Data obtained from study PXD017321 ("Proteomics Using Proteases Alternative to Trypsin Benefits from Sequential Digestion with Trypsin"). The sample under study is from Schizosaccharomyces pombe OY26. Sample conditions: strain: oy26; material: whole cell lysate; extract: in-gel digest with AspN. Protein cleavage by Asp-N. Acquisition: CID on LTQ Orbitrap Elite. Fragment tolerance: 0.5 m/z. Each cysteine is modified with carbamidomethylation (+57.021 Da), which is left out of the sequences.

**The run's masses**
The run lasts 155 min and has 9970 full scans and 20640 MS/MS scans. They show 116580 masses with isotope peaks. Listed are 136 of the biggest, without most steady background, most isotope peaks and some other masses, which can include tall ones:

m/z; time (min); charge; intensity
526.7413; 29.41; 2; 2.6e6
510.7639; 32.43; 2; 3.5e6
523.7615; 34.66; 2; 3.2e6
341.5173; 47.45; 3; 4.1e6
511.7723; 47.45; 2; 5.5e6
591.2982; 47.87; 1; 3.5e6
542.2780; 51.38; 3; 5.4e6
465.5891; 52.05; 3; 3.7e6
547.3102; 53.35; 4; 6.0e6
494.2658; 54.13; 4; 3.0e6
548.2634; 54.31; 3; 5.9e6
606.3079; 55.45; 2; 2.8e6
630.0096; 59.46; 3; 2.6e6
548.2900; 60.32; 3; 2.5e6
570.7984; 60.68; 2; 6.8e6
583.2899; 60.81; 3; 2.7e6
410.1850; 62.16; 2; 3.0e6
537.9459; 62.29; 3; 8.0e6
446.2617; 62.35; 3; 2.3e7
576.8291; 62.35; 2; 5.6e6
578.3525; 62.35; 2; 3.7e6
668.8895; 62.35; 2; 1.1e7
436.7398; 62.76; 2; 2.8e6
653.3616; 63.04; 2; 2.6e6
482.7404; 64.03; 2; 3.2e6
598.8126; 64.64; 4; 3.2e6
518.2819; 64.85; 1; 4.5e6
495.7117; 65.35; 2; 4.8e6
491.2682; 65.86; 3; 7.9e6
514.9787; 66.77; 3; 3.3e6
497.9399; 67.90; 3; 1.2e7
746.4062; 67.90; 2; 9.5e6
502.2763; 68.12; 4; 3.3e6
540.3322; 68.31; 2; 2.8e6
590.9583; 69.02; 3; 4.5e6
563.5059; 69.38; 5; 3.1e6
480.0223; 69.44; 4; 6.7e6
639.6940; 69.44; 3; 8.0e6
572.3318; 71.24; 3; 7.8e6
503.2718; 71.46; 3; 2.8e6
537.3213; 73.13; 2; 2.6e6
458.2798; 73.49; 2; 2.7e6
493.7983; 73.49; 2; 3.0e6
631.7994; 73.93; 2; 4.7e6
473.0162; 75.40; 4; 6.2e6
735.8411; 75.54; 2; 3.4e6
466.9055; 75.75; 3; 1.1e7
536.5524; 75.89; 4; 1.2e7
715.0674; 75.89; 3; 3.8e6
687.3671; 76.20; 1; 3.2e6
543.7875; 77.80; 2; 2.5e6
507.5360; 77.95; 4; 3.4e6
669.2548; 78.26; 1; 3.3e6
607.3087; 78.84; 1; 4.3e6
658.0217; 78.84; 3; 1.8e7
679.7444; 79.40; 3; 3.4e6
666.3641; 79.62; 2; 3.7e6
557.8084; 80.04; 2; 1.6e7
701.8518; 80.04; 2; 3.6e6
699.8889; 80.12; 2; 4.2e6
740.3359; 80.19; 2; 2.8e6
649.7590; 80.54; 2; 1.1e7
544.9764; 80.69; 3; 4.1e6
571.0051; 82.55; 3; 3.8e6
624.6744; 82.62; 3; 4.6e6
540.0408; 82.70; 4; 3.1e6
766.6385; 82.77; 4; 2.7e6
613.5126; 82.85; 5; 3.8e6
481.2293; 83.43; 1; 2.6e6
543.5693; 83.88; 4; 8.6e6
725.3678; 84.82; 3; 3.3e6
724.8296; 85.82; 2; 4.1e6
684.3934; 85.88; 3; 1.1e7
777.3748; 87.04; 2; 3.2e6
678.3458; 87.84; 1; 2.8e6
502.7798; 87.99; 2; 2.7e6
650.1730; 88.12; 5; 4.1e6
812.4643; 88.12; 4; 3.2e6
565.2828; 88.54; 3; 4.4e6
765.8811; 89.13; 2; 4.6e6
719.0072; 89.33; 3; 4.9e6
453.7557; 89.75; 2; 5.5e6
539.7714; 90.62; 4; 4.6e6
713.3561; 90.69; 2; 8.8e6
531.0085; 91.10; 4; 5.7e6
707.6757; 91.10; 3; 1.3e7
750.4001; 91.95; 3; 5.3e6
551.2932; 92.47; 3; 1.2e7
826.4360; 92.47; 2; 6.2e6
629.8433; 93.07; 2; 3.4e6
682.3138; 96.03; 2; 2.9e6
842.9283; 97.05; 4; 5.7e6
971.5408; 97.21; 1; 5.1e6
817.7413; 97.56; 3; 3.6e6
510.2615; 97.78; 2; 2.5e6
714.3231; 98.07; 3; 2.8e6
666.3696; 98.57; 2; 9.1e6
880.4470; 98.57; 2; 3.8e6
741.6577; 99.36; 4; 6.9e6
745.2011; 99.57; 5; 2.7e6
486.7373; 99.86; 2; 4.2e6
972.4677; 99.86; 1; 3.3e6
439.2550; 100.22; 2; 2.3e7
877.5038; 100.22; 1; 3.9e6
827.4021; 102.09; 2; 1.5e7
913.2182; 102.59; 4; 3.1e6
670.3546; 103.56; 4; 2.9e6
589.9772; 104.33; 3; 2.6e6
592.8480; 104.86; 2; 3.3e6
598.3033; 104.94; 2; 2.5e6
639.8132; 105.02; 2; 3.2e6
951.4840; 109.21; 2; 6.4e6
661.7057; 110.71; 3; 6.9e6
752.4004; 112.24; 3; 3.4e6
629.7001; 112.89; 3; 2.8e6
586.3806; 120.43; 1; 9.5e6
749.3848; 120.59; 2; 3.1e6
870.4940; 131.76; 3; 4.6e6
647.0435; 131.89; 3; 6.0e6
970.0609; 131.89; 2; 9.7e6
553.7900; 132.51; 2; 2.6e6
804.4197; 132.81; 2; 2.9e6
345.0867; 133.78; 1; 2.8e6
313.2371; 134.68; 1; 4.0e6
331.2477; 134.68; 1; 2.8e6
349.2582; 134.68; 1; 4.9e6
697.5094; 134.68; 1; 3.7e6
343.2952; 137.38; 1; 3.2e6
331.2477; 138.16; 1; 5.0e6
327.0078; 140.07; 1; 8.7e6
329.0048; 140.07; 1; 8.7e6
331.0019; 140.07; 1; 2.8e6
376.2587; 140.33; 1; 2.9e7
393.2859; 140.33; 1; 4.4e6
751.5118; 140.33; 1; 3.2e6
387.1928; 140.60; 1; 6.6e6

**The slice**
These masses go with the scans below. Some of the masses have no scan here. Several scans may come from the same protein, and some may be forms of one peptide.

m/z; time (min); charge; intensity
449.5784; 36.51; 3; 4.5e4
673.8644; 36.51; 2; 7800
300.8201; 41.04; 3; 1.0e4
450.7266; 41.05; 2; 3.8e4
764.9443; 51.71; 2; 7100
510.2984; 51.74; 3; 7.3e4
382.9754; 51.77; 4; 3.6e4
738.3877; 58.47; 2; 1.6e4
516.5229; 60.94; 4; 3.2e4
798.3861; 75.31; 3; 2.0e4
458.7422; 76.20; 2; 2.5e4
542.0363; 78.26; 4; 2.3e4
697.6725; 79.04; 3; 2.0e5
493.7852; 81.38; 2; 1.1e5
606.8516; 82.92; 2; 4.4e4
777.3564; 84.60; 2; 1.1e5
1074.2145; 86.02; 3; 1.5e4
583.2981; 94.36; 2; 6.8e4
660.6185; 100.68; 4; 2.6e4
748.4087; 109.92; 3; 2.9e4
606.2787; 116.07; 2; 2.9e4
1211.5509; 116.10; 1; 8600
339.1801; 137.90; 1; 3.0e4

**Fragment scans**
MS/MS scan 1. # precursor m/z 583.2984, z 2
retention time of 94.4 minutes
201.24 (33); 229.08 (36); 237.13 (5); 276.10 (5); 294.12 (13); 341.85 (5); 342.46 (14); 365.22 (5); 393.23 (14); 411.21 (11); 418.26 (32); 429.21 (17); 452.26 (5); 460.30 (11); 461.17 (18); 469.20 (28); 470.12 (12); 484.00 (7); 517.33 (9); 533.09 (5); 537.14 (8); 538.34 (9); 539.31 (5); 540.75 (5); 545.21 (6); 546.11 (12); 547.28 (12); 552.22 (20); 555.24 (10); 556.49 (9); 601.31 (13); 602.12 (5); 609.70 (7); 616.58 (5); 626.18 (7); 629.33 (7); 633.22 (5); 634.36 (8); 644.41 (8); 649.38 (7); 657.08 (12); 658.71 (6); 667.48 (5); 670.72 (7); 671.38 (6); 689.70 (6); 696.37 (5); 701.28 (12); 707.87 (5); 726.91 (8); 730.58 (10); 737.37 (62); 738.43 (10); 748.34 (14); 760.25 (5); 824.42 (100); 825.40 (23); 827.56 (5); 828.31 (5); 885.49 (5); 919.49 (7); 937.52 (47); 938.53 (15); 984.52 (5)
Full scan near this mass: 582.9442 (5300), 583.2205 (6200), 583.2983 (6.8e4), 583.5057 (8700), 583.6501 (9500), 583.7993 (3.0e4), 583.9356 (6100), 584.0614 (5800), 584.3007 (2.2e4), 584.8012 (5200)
Leading candidate: DLLSYGVHVY
Chance of being right: 99%
Source protein: Tripeptidyl-peptidase 2 homolog (tpp2, Q9UT05)
Ions assigned: [(201.24, "a2"), (229.08, "b2"), (411.21, "b4-18"), (418.26, "y3"), (429.21, "b4"), (460.30, "y8-18^2+"), (469.20, "y8^2+"), (517.33, "y4"), (649.38, "b6"), (737.37, "y6"), (738.43, "y6 isotope"), (748.34, "b7"), (824.42, "y7"), (825.40, "y7 isotope"), (885.49, "b8"), (919.49, "y8-18"), (937.52, "y8"), (938.53, "y8 isotope"), (984.52, "b9")]

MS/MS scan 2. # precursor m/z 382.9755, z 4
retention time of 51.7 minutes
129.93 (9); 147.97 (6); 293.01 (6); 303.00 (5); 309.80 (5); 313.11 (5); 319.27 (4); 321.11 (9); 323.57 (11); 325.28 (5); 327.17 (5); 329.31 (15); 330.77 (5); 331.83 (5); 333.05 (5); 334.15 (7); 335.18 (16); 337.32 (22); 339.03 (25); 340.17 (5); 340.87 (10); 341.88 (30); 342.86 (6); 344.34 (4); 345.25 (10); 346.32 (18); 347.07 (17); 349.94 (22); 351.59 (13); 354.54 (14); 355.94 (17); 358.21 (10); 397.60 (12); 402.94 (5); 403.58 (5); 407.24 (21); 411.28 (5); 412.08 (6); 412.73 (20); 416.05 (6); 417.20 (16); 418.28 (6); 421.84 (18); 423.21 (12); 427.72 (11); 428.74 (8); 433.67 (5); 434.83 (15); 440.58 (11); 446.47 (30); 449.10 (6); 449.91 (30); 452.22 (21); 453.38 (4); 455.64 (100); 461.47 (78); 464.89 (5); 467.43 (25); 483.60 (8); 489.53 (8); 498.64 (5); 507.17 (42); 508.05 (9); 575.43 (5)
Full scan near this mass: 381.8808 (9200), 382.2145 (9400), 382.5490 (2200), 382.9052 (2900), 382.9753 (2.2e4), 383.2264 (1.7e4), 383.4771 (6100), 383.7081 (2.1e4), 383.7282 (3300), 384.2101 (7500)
Leading candidate: DLRKRLQKLETE
Chance of being right: 90%
Source protein: Tripeptidyl-peptidase 2 homolog (tpp2, Q9UT05)
Ions assigned: [(147.97, "y1"), (335.18, "b5^2+"), (455.64, "b7^2+"), (461.47, "b11^3+")]

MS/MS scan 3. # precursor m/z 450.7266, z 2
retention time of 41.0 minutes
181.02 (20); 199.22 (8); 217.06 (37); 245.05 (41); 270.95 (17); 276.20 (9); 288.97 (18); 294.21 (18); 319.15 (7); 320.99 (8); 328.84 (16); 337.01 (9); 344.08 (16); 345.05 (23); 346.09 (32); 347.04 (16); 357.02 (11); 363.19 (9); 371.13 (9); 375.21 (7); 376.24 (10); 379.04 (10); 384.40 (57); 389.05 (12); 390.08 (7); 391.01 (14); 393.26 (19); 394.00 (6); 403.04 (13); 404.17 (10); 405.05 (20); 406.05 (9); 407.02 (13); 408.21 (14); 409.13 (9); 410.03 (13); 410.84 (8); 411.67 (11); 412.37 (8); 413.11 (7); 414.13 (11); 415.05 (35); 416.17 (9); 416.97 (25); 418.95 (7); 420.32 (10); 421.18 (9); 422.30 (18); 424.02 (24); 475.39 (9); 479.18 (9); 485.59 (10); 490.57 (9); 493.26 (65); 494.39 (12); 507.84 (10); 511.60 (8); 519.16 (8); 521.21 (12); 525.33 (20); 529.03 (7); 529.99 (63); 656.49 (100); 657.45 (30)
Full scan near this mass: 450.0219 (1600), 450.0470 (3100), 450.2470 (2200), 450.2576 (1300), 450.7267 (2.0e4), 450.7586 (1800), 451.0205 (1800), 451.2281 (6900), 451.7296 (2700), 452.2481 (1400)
Leading candidate: DEYAKFK
Chance of being right: 99%
Source protein: Tripeptidyl-peptidase 2 homolog (tpp2, Q9UT05)
Ions assigned: [(217.06, "a2"), (245.05, "b2"), (276.20, "y2-18"), (294.21, "y2"), (408.21, "b3"), (422.30, "y3"), (479.18, "b4"), (493.26, "y4"), (494.39, "y4 isotope"), (656.49, "y5"), (657.45, "y5 isotope")]

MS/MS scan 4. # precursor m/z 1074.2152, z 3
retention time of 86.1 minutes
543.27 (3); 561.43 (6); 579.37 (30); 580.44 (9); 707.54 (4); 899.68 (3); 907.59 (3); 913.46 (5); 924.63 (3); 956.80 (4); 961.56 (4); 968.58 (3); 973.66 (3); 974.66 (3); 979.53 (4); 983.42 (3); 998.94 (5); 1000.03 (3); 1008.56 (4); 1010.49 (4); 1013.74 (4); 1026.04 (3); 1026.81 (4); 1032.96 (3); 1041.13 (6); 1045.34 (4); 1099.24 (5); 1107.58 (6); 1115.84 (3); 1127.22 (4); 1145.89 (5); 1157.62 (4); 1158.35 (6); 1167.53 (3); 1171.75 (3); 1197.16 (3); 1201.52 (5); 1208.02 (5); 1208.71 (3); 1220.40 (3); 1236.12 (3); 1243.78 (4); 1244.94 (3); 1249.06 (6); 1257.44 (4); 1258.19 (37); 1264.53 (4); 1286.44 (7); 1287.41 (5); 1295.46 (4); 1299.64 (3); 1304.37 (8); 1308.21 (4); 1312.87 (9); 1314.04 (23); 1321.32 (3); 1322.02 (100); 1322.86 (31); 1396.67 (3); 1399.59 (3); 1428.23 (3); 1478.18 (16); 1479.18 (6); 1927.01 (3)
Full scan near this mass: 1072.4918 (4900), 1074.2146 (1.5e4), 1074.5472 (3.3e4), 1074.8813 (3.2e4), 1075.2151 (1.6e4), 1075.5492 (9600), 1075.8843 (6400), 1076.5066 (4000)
Leading candidate: DELAGKRNVVIVSSAGNNGPAYTTVGAPGGTTF
Chance of being right: 90%
Source protein: Tripeptidyl-peptidase 2 homolog (tpp2, Q9UT05)
Ions assigned: [(579.37, "y6"), (580.44, "y6 isotope"), (907.59, "y10"), (983.42, "b9"), (1008.56, "y11"), (1157.62, "b23^2+"), (1171.75, "y12"), (1208.02, "b24^2+"), (1286.44, "b26^2+"), (1304.37, "y27^2+"), (1312.87, "b27-18^2+"), (1322.02, "b27^2+"), (1478.18, "b31^2+"), (1927.01, "y21")]

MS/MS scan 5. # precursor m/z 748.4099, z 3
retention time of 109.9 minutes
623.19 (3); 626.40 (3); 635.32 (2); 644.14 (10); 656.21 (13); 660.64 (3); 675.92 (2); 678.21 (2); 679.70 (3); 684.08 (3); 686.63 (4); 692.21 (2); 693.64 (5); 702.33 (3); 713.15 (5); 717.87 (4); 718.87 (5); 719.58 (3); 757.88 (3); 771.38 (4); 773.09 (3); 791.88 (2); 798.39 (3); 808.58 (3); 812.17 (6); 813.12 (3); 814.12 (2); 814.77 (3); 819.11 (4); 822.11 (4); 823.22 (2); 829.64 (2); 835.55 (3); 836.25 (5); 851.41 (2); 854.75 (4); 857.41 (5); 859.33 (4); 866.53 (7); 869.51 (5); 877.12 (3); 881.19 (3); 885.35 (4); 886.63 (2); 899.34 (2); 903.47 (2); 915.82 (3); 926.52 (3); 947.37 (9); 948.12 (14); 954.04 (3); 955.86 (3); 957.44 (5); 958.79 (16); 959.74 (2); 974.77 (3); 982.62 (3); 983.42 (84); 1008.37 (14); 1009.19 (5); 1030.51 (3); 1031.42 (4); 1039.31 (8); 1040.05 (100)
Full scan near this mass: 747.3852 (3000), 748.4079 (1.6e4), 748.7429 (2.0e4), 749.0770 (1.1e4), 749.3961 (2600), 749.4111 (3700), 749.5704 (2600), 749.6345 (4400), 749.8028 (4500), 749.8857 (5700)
Leading candidate: DIVFVETVKRVPPYSYALF
Chance of being right: 99%
Source protein: Tripeptidyl-peptidase 2 homolog (tpp2, Q9UT05)
Ions assigned: [(644.14, "b11^2+"), (903.47, "b8"), (947.37, "b16^2+"), (957.44, "y8"), (958.79, "y16^2+"), (983.42, "b17^2+"), (1008.37, "y17^2+"), (1040.05, "b18^2+")]

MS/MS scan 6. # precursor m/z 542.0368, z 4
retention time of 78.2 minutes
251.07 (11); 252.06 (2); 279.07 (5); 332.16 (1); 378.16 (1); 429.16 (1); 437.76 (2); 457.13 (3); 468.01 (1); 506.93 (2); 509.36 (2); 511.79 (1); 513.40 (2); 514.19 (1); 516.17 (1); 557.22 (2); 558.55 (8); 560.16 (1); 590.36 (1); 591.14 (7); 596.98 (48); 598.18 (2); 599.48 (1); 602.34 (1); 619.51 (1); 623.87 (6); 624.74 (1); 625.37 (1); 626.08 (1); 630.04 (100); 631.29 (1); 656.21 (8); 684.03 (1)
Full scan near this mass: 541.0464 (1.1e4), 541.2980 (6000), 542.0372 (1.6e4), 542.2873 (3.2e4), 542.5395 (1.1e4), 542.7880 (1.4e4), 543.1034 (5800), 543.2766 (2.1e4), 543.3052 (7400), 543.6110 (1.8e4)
Leading candidate: DYVDSFKPTNTVIKPLGDR
Chance of being right: 90%
Source protein: Tripeptidyl-peptidase 2 homolog (tpp2, Q9UT05)
Ions assigned: [(251.07, "a2"), (279.07, "b2"), (437.76, "y12^3+"), (557.22, "y5"), (558.55, "y15^3+"), (596.98, "y16^3+"), (630.04, "y17^3+"), (656.21, "y12^2+")]

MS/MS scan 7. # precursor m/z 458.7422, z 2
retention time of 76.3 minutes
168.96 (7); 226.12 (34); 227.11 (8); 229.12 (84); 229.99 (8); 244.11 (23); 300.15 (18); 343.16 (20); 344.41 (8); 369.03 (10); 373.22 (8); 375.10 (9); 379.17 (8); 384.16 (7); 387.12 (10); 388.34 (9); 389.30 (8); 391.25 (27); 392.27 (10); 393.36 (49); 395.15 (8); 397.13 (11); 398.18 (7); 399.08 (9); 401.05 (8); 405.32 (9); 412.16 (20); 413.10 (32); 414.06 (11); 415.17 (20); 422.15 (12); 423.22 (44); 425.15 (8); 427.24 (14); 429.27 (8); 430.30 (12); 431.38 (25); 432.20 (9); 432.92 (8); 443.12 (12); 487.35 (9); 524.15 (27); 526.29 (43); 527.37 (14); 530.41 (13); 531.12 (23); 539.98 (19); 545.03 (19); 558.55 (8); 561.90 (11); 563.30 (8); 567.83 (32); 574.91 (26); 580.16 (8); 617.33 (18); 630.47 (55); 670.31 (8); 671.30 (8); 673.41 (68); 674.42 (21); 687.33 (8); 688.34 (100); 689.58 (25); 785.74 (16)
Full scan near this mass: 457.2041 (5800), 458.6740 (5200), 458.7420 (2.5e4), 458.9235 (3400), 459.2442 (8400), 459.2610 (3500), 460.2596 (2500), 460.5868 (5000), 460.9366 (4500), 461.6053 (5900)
Leading candidate: DKFPEAPL
Chance of being right: 99%
Source protein: Tripeptidyl-peptidase 2 homolog (tpp2, Q9UT05)
Ions assigned: [(226.12, "b2-18"), (229.12, "y2"), (244.11, "b2"), (300.15, "y3"), (373.22, "b3-18"), (391.25, "b3"), (392.27, "b3 isotope"), (393.36, "b7^2+"), (429.27, "y4"), (526.29, "y5"), (527.37, "y5 isotope"), (617.33, "b5"), (670.31, "b6-18"), (673.41, "y6"), (674.42, "y6 isotope"), (688.34, "b6")]

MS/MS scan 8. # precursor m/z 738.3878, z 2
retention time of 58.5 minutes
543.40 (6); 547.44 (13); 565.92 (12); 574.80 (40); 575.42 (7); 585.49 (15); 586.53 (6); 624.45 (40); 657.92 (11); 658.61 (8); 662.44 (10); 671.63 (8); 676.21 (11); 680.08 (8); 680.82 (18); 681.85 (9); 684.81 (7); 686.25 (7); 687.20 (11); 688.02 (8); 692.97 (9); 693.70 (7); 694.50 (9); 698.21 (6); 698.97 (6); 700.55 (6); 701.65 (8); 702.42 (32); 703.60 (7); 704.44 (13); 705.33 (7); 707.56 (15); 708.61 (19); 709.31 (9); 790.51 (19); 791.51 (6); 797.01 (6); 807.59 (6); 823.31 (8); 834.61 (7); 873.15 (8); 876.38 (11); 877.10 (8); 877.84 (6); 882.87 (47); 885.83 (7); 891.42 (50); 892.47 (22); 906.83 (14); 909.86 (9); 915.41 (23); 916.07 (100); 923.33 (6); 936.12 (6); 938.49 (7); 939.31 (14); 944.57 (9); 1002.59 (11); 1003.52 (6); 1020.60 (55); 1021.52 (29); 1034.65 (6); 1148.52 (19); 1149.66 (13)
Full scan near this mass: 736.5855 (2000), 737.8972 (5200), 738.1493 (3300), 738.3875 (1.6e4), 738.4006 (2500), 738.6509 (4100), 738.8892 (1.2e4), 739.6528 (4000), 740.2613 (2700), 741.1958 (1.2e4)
Leading candidate: DIVKETNERLSTA
Chance of being right: 99%
Source protein: Tripeptidyl-peptidase 2 homolog (tpp2, Q9UT05)
Ions assigned: [(547.44, "y5"), (574.80, "y10^2+"), (585.49, "b5"), (586.53, "b5 isotope"), (624.45, "y11^2+"), (790.51, "y7"), (791.51, "y7 isotope"), (891.42, "y8"), (892.47, "y8 isotope"), (1002.59, "y9-18"), (1020.60, "y9"), (1021.52, "y9 isotope"), (1148.52, "y10"), (1149.66, "y10 isotope")]

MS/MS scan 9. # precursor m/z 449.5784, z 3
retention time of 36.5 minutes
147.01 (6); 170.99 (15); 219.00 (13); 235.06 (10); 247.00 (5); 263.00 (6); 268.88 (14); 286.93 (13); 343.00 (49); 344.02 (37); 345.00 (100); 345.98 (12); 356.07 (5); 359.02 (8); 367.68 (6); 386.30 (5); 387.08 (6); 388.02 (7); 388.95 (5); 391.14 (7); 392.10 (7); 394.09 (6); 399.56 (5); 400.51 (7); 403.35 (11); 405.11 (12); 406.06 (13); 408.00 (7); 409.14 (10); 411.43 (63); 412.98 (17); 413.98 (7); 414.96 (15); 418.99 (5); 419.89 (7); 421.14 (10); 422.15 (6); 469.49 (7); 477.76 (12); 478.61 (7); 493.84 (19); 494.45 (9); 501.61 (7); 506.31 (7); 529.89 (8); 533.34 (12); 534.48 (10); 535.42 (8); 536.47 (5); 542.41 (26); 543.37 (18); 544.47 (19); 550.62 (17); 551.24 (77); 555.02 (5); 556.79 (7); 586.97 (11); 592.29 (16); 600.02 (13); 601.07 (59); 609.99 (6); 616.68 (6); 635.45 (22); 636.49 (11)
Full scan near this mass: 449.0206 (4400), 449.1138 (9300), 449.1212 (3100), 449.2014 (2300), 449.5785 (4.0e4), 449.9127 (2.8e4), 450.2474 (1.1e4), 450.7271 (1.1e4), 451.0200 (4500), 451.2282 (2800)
Leading candidate: DMNKSNRKLLQ
Chance of being right: 99%
Source protein: Tripeptidyl-peptidase 2 homolog (tpp2, Q9UT05)
Ions assigned: [(147.01, "y1"), (219.00, "a2"), (247.00, "b2"), (386.30, "y6^2+"), (411.43, "y10^3+"), (493.84, "y8^2+"), (544.47, "b9^2+"), (551.24, "y9^2+"), (601.07, "b10^2+")]

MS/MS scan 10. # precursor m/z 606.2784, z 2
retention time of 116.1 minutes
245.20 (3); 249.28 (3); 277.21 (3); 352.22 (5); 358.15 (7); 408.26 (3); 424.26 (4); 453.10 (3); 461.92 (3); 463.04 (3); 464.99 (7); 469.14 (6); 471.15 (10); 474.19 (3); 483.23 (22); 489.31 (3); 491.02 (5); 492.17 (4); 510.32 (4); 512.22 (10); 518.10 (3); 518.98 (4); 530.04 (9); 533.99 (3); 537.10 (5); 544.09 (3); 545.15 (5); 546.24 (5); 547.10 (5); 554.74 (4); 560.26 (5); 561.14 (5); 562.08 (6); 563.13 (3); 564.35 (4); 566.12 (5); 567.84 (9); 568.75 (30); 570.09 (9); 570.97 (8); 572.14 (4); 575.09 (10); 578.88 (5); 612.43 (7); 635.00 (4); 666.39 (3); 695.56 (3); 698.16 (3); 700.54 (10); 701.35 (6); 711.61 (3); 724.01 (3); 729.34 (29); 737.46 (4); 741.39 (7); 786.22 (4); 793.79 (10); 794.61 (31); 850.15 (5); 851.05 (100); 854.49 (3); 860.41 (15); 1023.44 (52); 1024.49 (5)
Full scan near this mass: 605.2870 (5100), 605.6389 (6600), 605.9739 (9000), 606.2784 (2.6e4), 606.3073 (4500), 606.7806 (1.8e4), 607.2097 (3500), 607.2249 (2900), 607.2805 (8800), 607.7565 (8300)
Leading candidate: DELLEEMYIG
Chance of being right: 99%
Source protein: Probable cytochrome b5 1 (SPBC29A10.16c, O94391)
Ions assigned: [(245.20, "b2"), (352.22, "y3"), (358.15, "b3"), (471.15, "b4"), (483.23, "y4"), (729.34, "b6"), (741.39, "y6"), (854.49, "y7"), (860.41, "b7"), (1023.44, "b8"), (1024.49, "b8 isotope")]

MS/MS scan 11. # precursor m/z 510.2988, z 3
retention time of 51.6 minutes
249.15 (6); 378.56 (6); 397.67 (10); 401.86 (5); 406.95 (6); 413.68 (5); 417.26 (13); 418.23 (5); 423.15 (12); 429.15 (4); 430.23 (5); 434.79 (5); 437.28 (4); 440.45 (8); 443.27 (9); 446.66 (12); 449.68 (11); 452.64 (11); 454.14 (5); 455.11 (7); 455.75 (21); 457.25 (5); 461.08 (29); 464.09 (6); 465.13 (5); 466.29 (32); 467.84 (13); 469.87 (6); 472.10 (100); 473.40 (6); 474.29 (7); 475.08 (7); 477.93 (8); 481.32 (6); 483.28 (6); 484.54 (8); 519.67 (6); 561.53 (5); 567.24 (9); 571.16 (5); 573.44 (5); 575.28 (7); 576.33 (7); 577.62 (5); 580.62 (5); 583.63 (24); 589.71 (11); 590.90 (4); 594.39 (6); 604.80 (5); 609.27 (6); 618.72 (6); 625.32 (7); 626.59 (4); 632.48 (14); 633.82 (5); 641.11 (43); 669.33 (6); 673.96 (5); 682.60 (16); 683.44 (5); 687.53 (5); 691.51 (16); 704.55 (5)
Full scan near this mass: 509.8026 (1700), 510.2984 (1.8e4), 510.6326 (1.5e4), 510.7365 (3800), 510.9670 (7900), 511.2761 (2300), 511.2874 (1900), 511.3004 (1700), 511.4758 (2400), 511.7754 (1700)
Leading candidate: DLRKRLQKLETE
Chance of being right: 99%
Source protein: Tripeptidyl-peptidase 2 homolog (tpp2, Q9UT05)
Ions assigned: [(249.15, "y2"), (455.75, "b7^2+"), (472.10, "y11^3+"), (641.11, "b10^2+"), (669.33, "b5"), (682.60, "b11-18^2+"), (691.51, "b11^2+")]

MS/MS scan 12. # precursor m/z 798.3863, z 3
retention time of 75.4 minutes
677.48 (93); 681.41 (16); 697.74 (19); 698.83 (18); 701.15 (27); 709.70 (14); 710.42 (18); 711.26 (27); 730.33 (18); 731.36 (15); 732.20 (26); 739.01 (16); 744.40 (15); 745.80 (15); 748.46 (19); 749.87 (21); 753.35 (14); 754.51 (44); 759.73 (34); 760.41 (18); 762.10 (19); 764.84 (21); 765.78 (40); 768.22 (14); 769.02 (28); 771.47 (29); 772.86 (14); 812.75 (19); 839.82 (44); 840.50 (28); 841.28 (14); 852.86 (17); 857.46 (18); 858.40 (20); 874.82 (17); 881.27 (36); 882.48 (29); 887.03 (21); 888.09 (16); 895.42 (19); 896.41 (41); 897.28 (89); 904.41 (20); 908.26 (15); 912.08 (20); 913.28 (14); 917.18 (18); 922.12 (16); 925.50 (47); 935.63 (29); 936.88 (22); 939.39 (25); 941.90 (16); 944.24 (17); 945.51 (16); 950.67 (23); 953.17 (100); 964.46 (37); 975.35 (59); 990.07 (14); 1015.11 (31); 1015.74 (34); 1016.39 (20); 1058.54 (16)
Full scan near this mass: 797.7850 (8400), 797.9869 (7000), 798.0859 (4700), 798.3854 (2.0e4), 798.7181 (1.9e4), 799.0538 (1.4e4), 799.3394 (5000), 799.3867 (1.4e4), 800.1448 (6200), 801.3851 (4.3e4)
Leading candidate: DSLETSHAFSRACSEIIKNEV
Chance of being right: 90%
Source protein: Tripeptidyl-peptidase 2 homolog (tpp2, Q9UT05)
Ions assigned: [(839.82, "b15^2+"), (881.27, "y15^2+"), (896.41, "b16^2+"), (953.17, "b17^2+"), (975.35, "y17^2+")]

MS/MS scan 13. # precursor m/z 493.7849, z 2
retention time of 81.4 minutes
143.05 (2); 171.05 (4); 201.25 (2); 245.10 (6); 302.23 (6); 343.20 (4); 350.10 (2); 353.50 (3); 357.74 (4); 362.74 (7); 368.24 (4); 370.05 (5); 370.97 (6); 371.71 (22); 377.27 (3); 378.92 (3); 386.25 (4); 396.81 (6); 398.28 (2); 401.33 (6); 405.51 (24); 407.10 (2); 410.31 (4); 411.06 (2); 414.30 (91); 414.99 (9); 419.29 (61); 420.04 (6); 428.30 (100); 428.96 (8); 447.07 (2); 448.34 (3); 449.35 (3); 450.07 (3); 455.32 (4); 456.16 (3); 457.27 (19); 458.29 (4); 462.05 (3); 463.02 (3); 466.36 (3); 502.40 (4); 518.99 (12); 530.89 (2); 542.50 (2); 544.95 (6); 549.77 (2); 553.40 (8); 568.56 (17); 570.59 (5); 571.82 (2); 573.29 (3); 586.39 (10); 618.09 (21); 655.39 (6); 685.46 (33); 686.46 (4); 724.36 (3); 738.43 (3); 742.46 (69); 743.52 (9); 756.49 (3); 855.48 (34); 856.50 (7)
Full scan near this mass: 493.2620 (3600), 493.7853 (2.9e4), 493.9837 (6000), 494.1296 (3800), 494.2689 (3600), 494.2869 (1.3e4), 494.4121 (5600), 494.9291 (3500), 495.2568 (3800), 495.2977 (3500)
Leading candidate: DGRGVTVGIL
Chance of being right: 99%
Source protein: Tripeptidyl-peptidase 2 homolog (tpp2, Q9UT05)
Ions assigned: [(302.23, "y3"), (368.24, "b4-18"), (371.71, "b8^2+"), (386.25, "b4"), (401.33, "y4"), (428.30, "b9^2+"), (457.27, "a5"), (502.40, "y5"), (586.39, "b6"), (685.46, "b7"), (686.46, "b7 isotope"), (724.36, "b8-18"), (742.46, "b8"), (743.52, "b8 isotope"), (855.48, "b9"), (856.50, "b9 isotope")]

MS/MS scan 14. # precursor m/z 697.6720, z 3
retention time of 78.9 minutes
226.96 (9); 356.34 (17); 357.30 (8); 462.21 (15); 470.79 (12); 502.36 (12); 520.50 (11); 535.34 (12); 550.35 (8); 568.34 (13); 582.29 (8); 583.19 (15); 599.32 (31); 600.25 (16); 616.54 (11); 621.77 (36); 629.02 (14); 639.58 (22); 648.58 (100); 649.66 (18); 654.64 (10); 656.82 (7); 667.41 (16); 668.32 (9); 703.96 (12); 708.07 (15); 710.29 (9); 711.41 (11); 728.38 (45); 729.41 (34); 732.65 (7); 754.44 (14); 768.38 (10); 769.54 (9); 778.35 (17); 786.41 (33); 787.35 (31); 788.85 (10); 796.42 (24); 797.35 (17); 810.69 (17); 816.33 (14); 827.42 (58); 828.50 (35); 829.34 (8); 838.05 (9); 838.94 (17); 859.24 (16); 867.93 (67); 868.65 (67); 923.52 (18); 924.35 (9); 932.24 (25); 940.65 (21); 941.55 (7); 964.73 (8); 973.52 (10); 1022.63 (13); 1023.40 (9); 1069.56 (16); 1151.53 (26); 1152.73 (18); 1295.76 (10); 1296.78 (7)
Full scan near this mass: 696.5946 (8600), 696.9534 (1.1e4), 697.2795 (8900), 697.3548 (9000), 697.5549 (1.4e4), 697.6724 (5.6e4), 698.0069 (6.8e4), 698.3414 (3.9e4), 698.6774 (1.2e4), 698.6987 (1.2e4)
Leading candidate: (ac)-SVKYFEPEEIVEHNNSK
Chance of being right: 99%
Source protein: Probable cytochrome b5 1 (SPBC29A10.16c, O94391)
Ions assigned: [(462.21, "y4"), (470.79, "y8^2+"), (502.36, "b4-18"), (535.34, "y9^2+"), (582.29, "y5-17"), (599.32, "y5"), (600.25, "y5 isotope"), (621.77, "y15^3+"), (648.58, "y11^2+"), (667.41, "b5"), (668.32, "b5 isotope"), (703.96, "y12-18^2+"), (728.38, "y6"), (768.38, "a6"), (786.41, "y13^2+"), (796.42, "b6"), (827.42, "y7"), (828.50, "y7 isotope"), (867.93, "y14^2+"), (932.24, "y15^2+"), (940.65, "y8"), (941.55, "y8 isotope"), (1022.63, "b8"), (1069.56, "y9"), (1151.53, "b9"), (1152.73, "b9 isotope"), (1295.76, "y11"), (1296.78, "y11 isotope")]

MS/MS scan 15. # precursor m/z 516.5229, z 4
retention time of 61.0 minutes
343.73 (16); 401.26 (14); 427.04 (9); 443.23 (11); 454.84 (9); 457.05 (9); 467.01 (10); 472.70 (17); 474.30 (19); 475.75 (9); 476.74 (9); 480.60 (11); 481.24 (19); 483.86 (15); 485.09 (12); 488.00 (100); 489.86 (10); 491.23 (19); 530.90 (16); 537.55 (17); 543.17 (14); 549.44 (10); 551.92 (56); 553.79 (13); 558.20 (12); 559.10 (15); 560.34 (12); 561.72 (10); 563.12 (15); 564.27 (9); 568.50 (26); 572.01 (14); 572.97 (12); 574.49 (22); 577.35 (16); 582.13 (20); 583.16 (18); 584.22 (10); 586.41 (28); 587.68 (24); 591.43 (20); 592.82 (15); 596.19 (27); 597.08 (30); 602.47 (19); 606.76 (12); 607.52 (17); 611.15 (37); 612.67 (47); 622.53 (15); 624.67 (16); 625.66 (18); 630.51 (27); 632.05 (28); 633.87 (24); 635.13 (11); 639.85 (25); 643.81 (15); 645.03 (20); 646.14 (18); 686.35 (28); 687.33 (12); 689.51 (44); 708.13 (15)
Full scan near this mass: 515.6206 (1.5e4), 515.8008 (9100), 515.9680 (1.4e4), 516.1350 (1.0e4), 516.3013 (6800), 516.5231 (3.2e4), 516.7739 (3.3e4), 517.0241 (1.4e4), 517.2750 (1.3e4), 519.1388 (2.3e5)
Leading candidate: DCASIRRENFKPDITLK
Chance of being right: 99%
Source protein: Tripeptidyl-peptidase 2 homolog (tpp2, Q9UT05)
Ions assigned: [(474.30, "y4"), (551.92, "b9^2+"), (597.08, "y15^3+"), (686.35, "y6"), (687.33, "y6 isotope"), (689.51, "b11^2+")]

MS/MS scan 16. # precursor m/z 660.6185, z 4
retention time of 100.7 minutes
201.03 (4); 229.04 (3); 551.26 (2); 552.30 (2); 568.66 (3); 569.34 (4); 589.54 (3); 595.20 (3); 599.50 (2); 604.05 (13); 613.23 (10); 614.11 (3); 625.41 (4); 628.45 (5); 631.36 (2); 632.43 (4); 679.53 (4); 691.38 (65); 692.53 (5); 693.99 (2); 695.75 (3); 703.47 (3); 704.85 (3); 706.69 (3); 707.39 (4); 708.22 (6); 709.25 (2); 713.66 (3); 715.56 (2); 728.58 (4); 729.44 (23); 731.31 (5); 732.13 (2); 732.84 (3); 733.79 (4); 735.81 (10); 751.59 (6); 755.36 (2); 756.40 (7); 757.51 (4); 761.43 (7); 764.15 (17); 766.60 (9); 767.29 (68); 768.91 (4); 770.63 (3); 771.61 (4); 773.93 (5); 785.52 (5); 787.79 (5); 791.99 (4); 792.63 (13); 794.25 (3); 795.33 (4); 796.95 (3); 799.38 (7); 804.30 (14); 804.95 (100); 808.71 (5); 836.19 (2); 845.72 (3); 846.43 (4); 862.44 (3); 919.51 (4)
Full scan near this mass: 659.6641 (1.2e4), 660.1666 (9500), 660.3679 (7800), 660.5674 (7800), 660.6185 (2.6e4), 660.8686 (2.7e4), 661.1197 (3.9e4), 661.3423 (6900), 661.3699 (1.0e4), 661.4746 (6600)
Leading candidate: DIINISFGEDAGIPNKGRVIELLR
Chance of being right: 80%
Alternative assignments: none of these [20%]
Source protein: Tripeptidyl-peptidase 2 homolog (tpp2, Q9UT05), if the peptide is right
Ions assigned: [(229.04, "b2"), (569.34, "b5"), (613.23, "y17^3+"), (625.41, "y5-18"), (691.38, "y19^3+")]

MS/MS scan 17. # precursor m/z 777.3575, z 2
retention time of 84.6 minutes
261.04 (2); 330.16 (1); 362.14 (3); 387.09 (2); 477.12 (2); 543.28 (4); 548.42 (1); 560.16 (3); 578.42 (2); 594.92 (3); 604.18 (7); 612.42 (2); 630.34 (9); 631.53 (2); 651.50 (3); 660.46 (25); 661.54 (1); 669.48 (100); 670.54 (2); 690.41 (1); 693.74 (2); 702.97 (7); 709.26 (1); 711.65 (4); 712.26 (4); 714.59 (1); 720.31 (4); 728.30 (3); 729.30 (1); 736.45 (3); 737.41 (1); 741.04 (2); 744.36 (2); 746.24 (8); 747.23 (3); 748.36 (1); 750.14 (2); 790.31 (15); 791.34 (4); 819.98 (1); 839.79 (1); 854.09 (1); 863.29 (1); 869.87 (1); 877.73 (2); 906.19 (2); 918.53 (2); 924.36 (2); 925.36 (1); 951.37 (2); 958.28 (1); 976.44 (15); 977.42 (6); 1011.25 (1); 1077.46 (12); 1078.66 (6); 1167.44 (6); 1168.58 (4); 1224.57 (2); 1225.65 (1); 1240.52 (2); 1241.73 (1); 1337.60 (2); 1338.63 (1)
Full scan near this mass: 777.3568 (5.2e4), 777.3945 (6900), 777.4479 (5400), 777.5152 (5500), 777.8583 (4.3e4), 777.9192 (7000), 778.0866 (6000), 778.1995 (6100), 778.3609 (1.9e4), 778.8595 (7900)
Leading candidate: DTPYTWCSRGPTL
Chance of being right: 99%
Source protein: Tripeptidyl-peptidase 2 homolog (tpp2, Q9UT05)
Ions assigned: [(330.16, "y3"), (387.09, "y4"), (543.28, "y5"), (560.16, "b5-18"), (630.34, "y6"), (631.53, "y6 isotope"), (660.46, "y11-18^2+"), (669.48, "y11^2+"), (746.24, "b6-18"), (747.23, "b6-18 isotope"), (790.31, "y7"), (791.34, "y7 isotope"), (906.19, "b7-18"), (924.36, "b7"), (925.36, "b7 isotope"), (976.44, "y8"), (977.42, "y8 isotope"), (1077.46, "y9"), (1167.44, "b9"), (1168.58, "b9 isotope")]

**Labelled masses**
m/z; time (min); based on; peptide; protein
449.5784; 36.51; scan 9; DMNKSNRKLLQ; tpp2
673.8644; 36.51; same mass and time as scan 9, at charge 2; DMNKSNRKLLQ; tpp2
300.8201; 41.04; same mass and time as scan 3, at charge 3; DEYAKFK; tpp2
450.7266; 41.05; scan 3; DEYAKFK; tpp2
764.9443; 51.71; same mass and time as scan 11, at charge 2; DLRKRLQKLETE; tpp2
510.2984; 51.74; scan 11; DLRKRLQKLETE; tpp2
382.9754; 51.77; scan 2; DLRKRLQKLETE; tpp2
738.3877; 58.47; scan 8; DIVKETNERLSTA; tpp2
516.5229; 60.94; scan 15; DCASIRRENFKPDITLK; tpp2
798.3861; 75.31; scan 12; DSLETSHAFSRACSEIIKNEV; tpp2
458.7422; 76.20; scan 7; DKFPEAPL; tpp2
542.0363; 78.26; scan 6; DYVDSFKPTNTVIKPLGDR; tpp2
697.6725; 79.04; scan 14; (ac)-SVKYFEPEEIVEHNNSK; SPBC29A10.16c
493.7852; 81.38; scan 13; DGRGVTVGIL; tpp2
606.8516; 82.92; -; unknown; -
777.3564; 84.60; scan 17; DTPYTWCSRGPTL; tpp2
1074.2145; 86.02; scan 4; DELAGKRNVVIVSSAGNNGPAYTTVGAPGGTTF; tpp2
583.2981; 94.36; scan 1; DLLSYGVHVY; tpp2
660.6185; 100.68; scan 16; DIINISFGEDAGIPNKGRVIELLR (uncertain); tpp2, if the peptide is right
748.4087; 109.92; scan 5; DIVFVETVKRVPPYSYALF; tpp2
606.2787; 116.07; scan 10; DELLEEMYIG; SPBC29A10.16c
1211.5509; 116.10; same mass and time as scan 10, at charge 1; DELLEEMYIG; SPBC29A10.16c
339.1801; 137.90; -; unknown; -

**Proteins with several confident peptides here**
- Scans 1, 2, 3, 4, 5, 6, 7, 8, 9, 11, 12, 13, 15 and 17: 13 peptides of Tripeptidyl-peptidase 2 homolog (tpp2, Q9UT05). These scans cover residues 35-44, 129-151, 155-169, 246-255, 308-328, 353-385, 411-423, 779-814, 1048-1060 and 1200-1218 of its 1218 residues. Scan 16 may belong here too.
- Scans 10 and 14: 2 peptides of Probable cytochrome b5 1 (SPBC29A10.16c, O94391). These scans cover residues 2-18 and 67-76 of its 124 residues.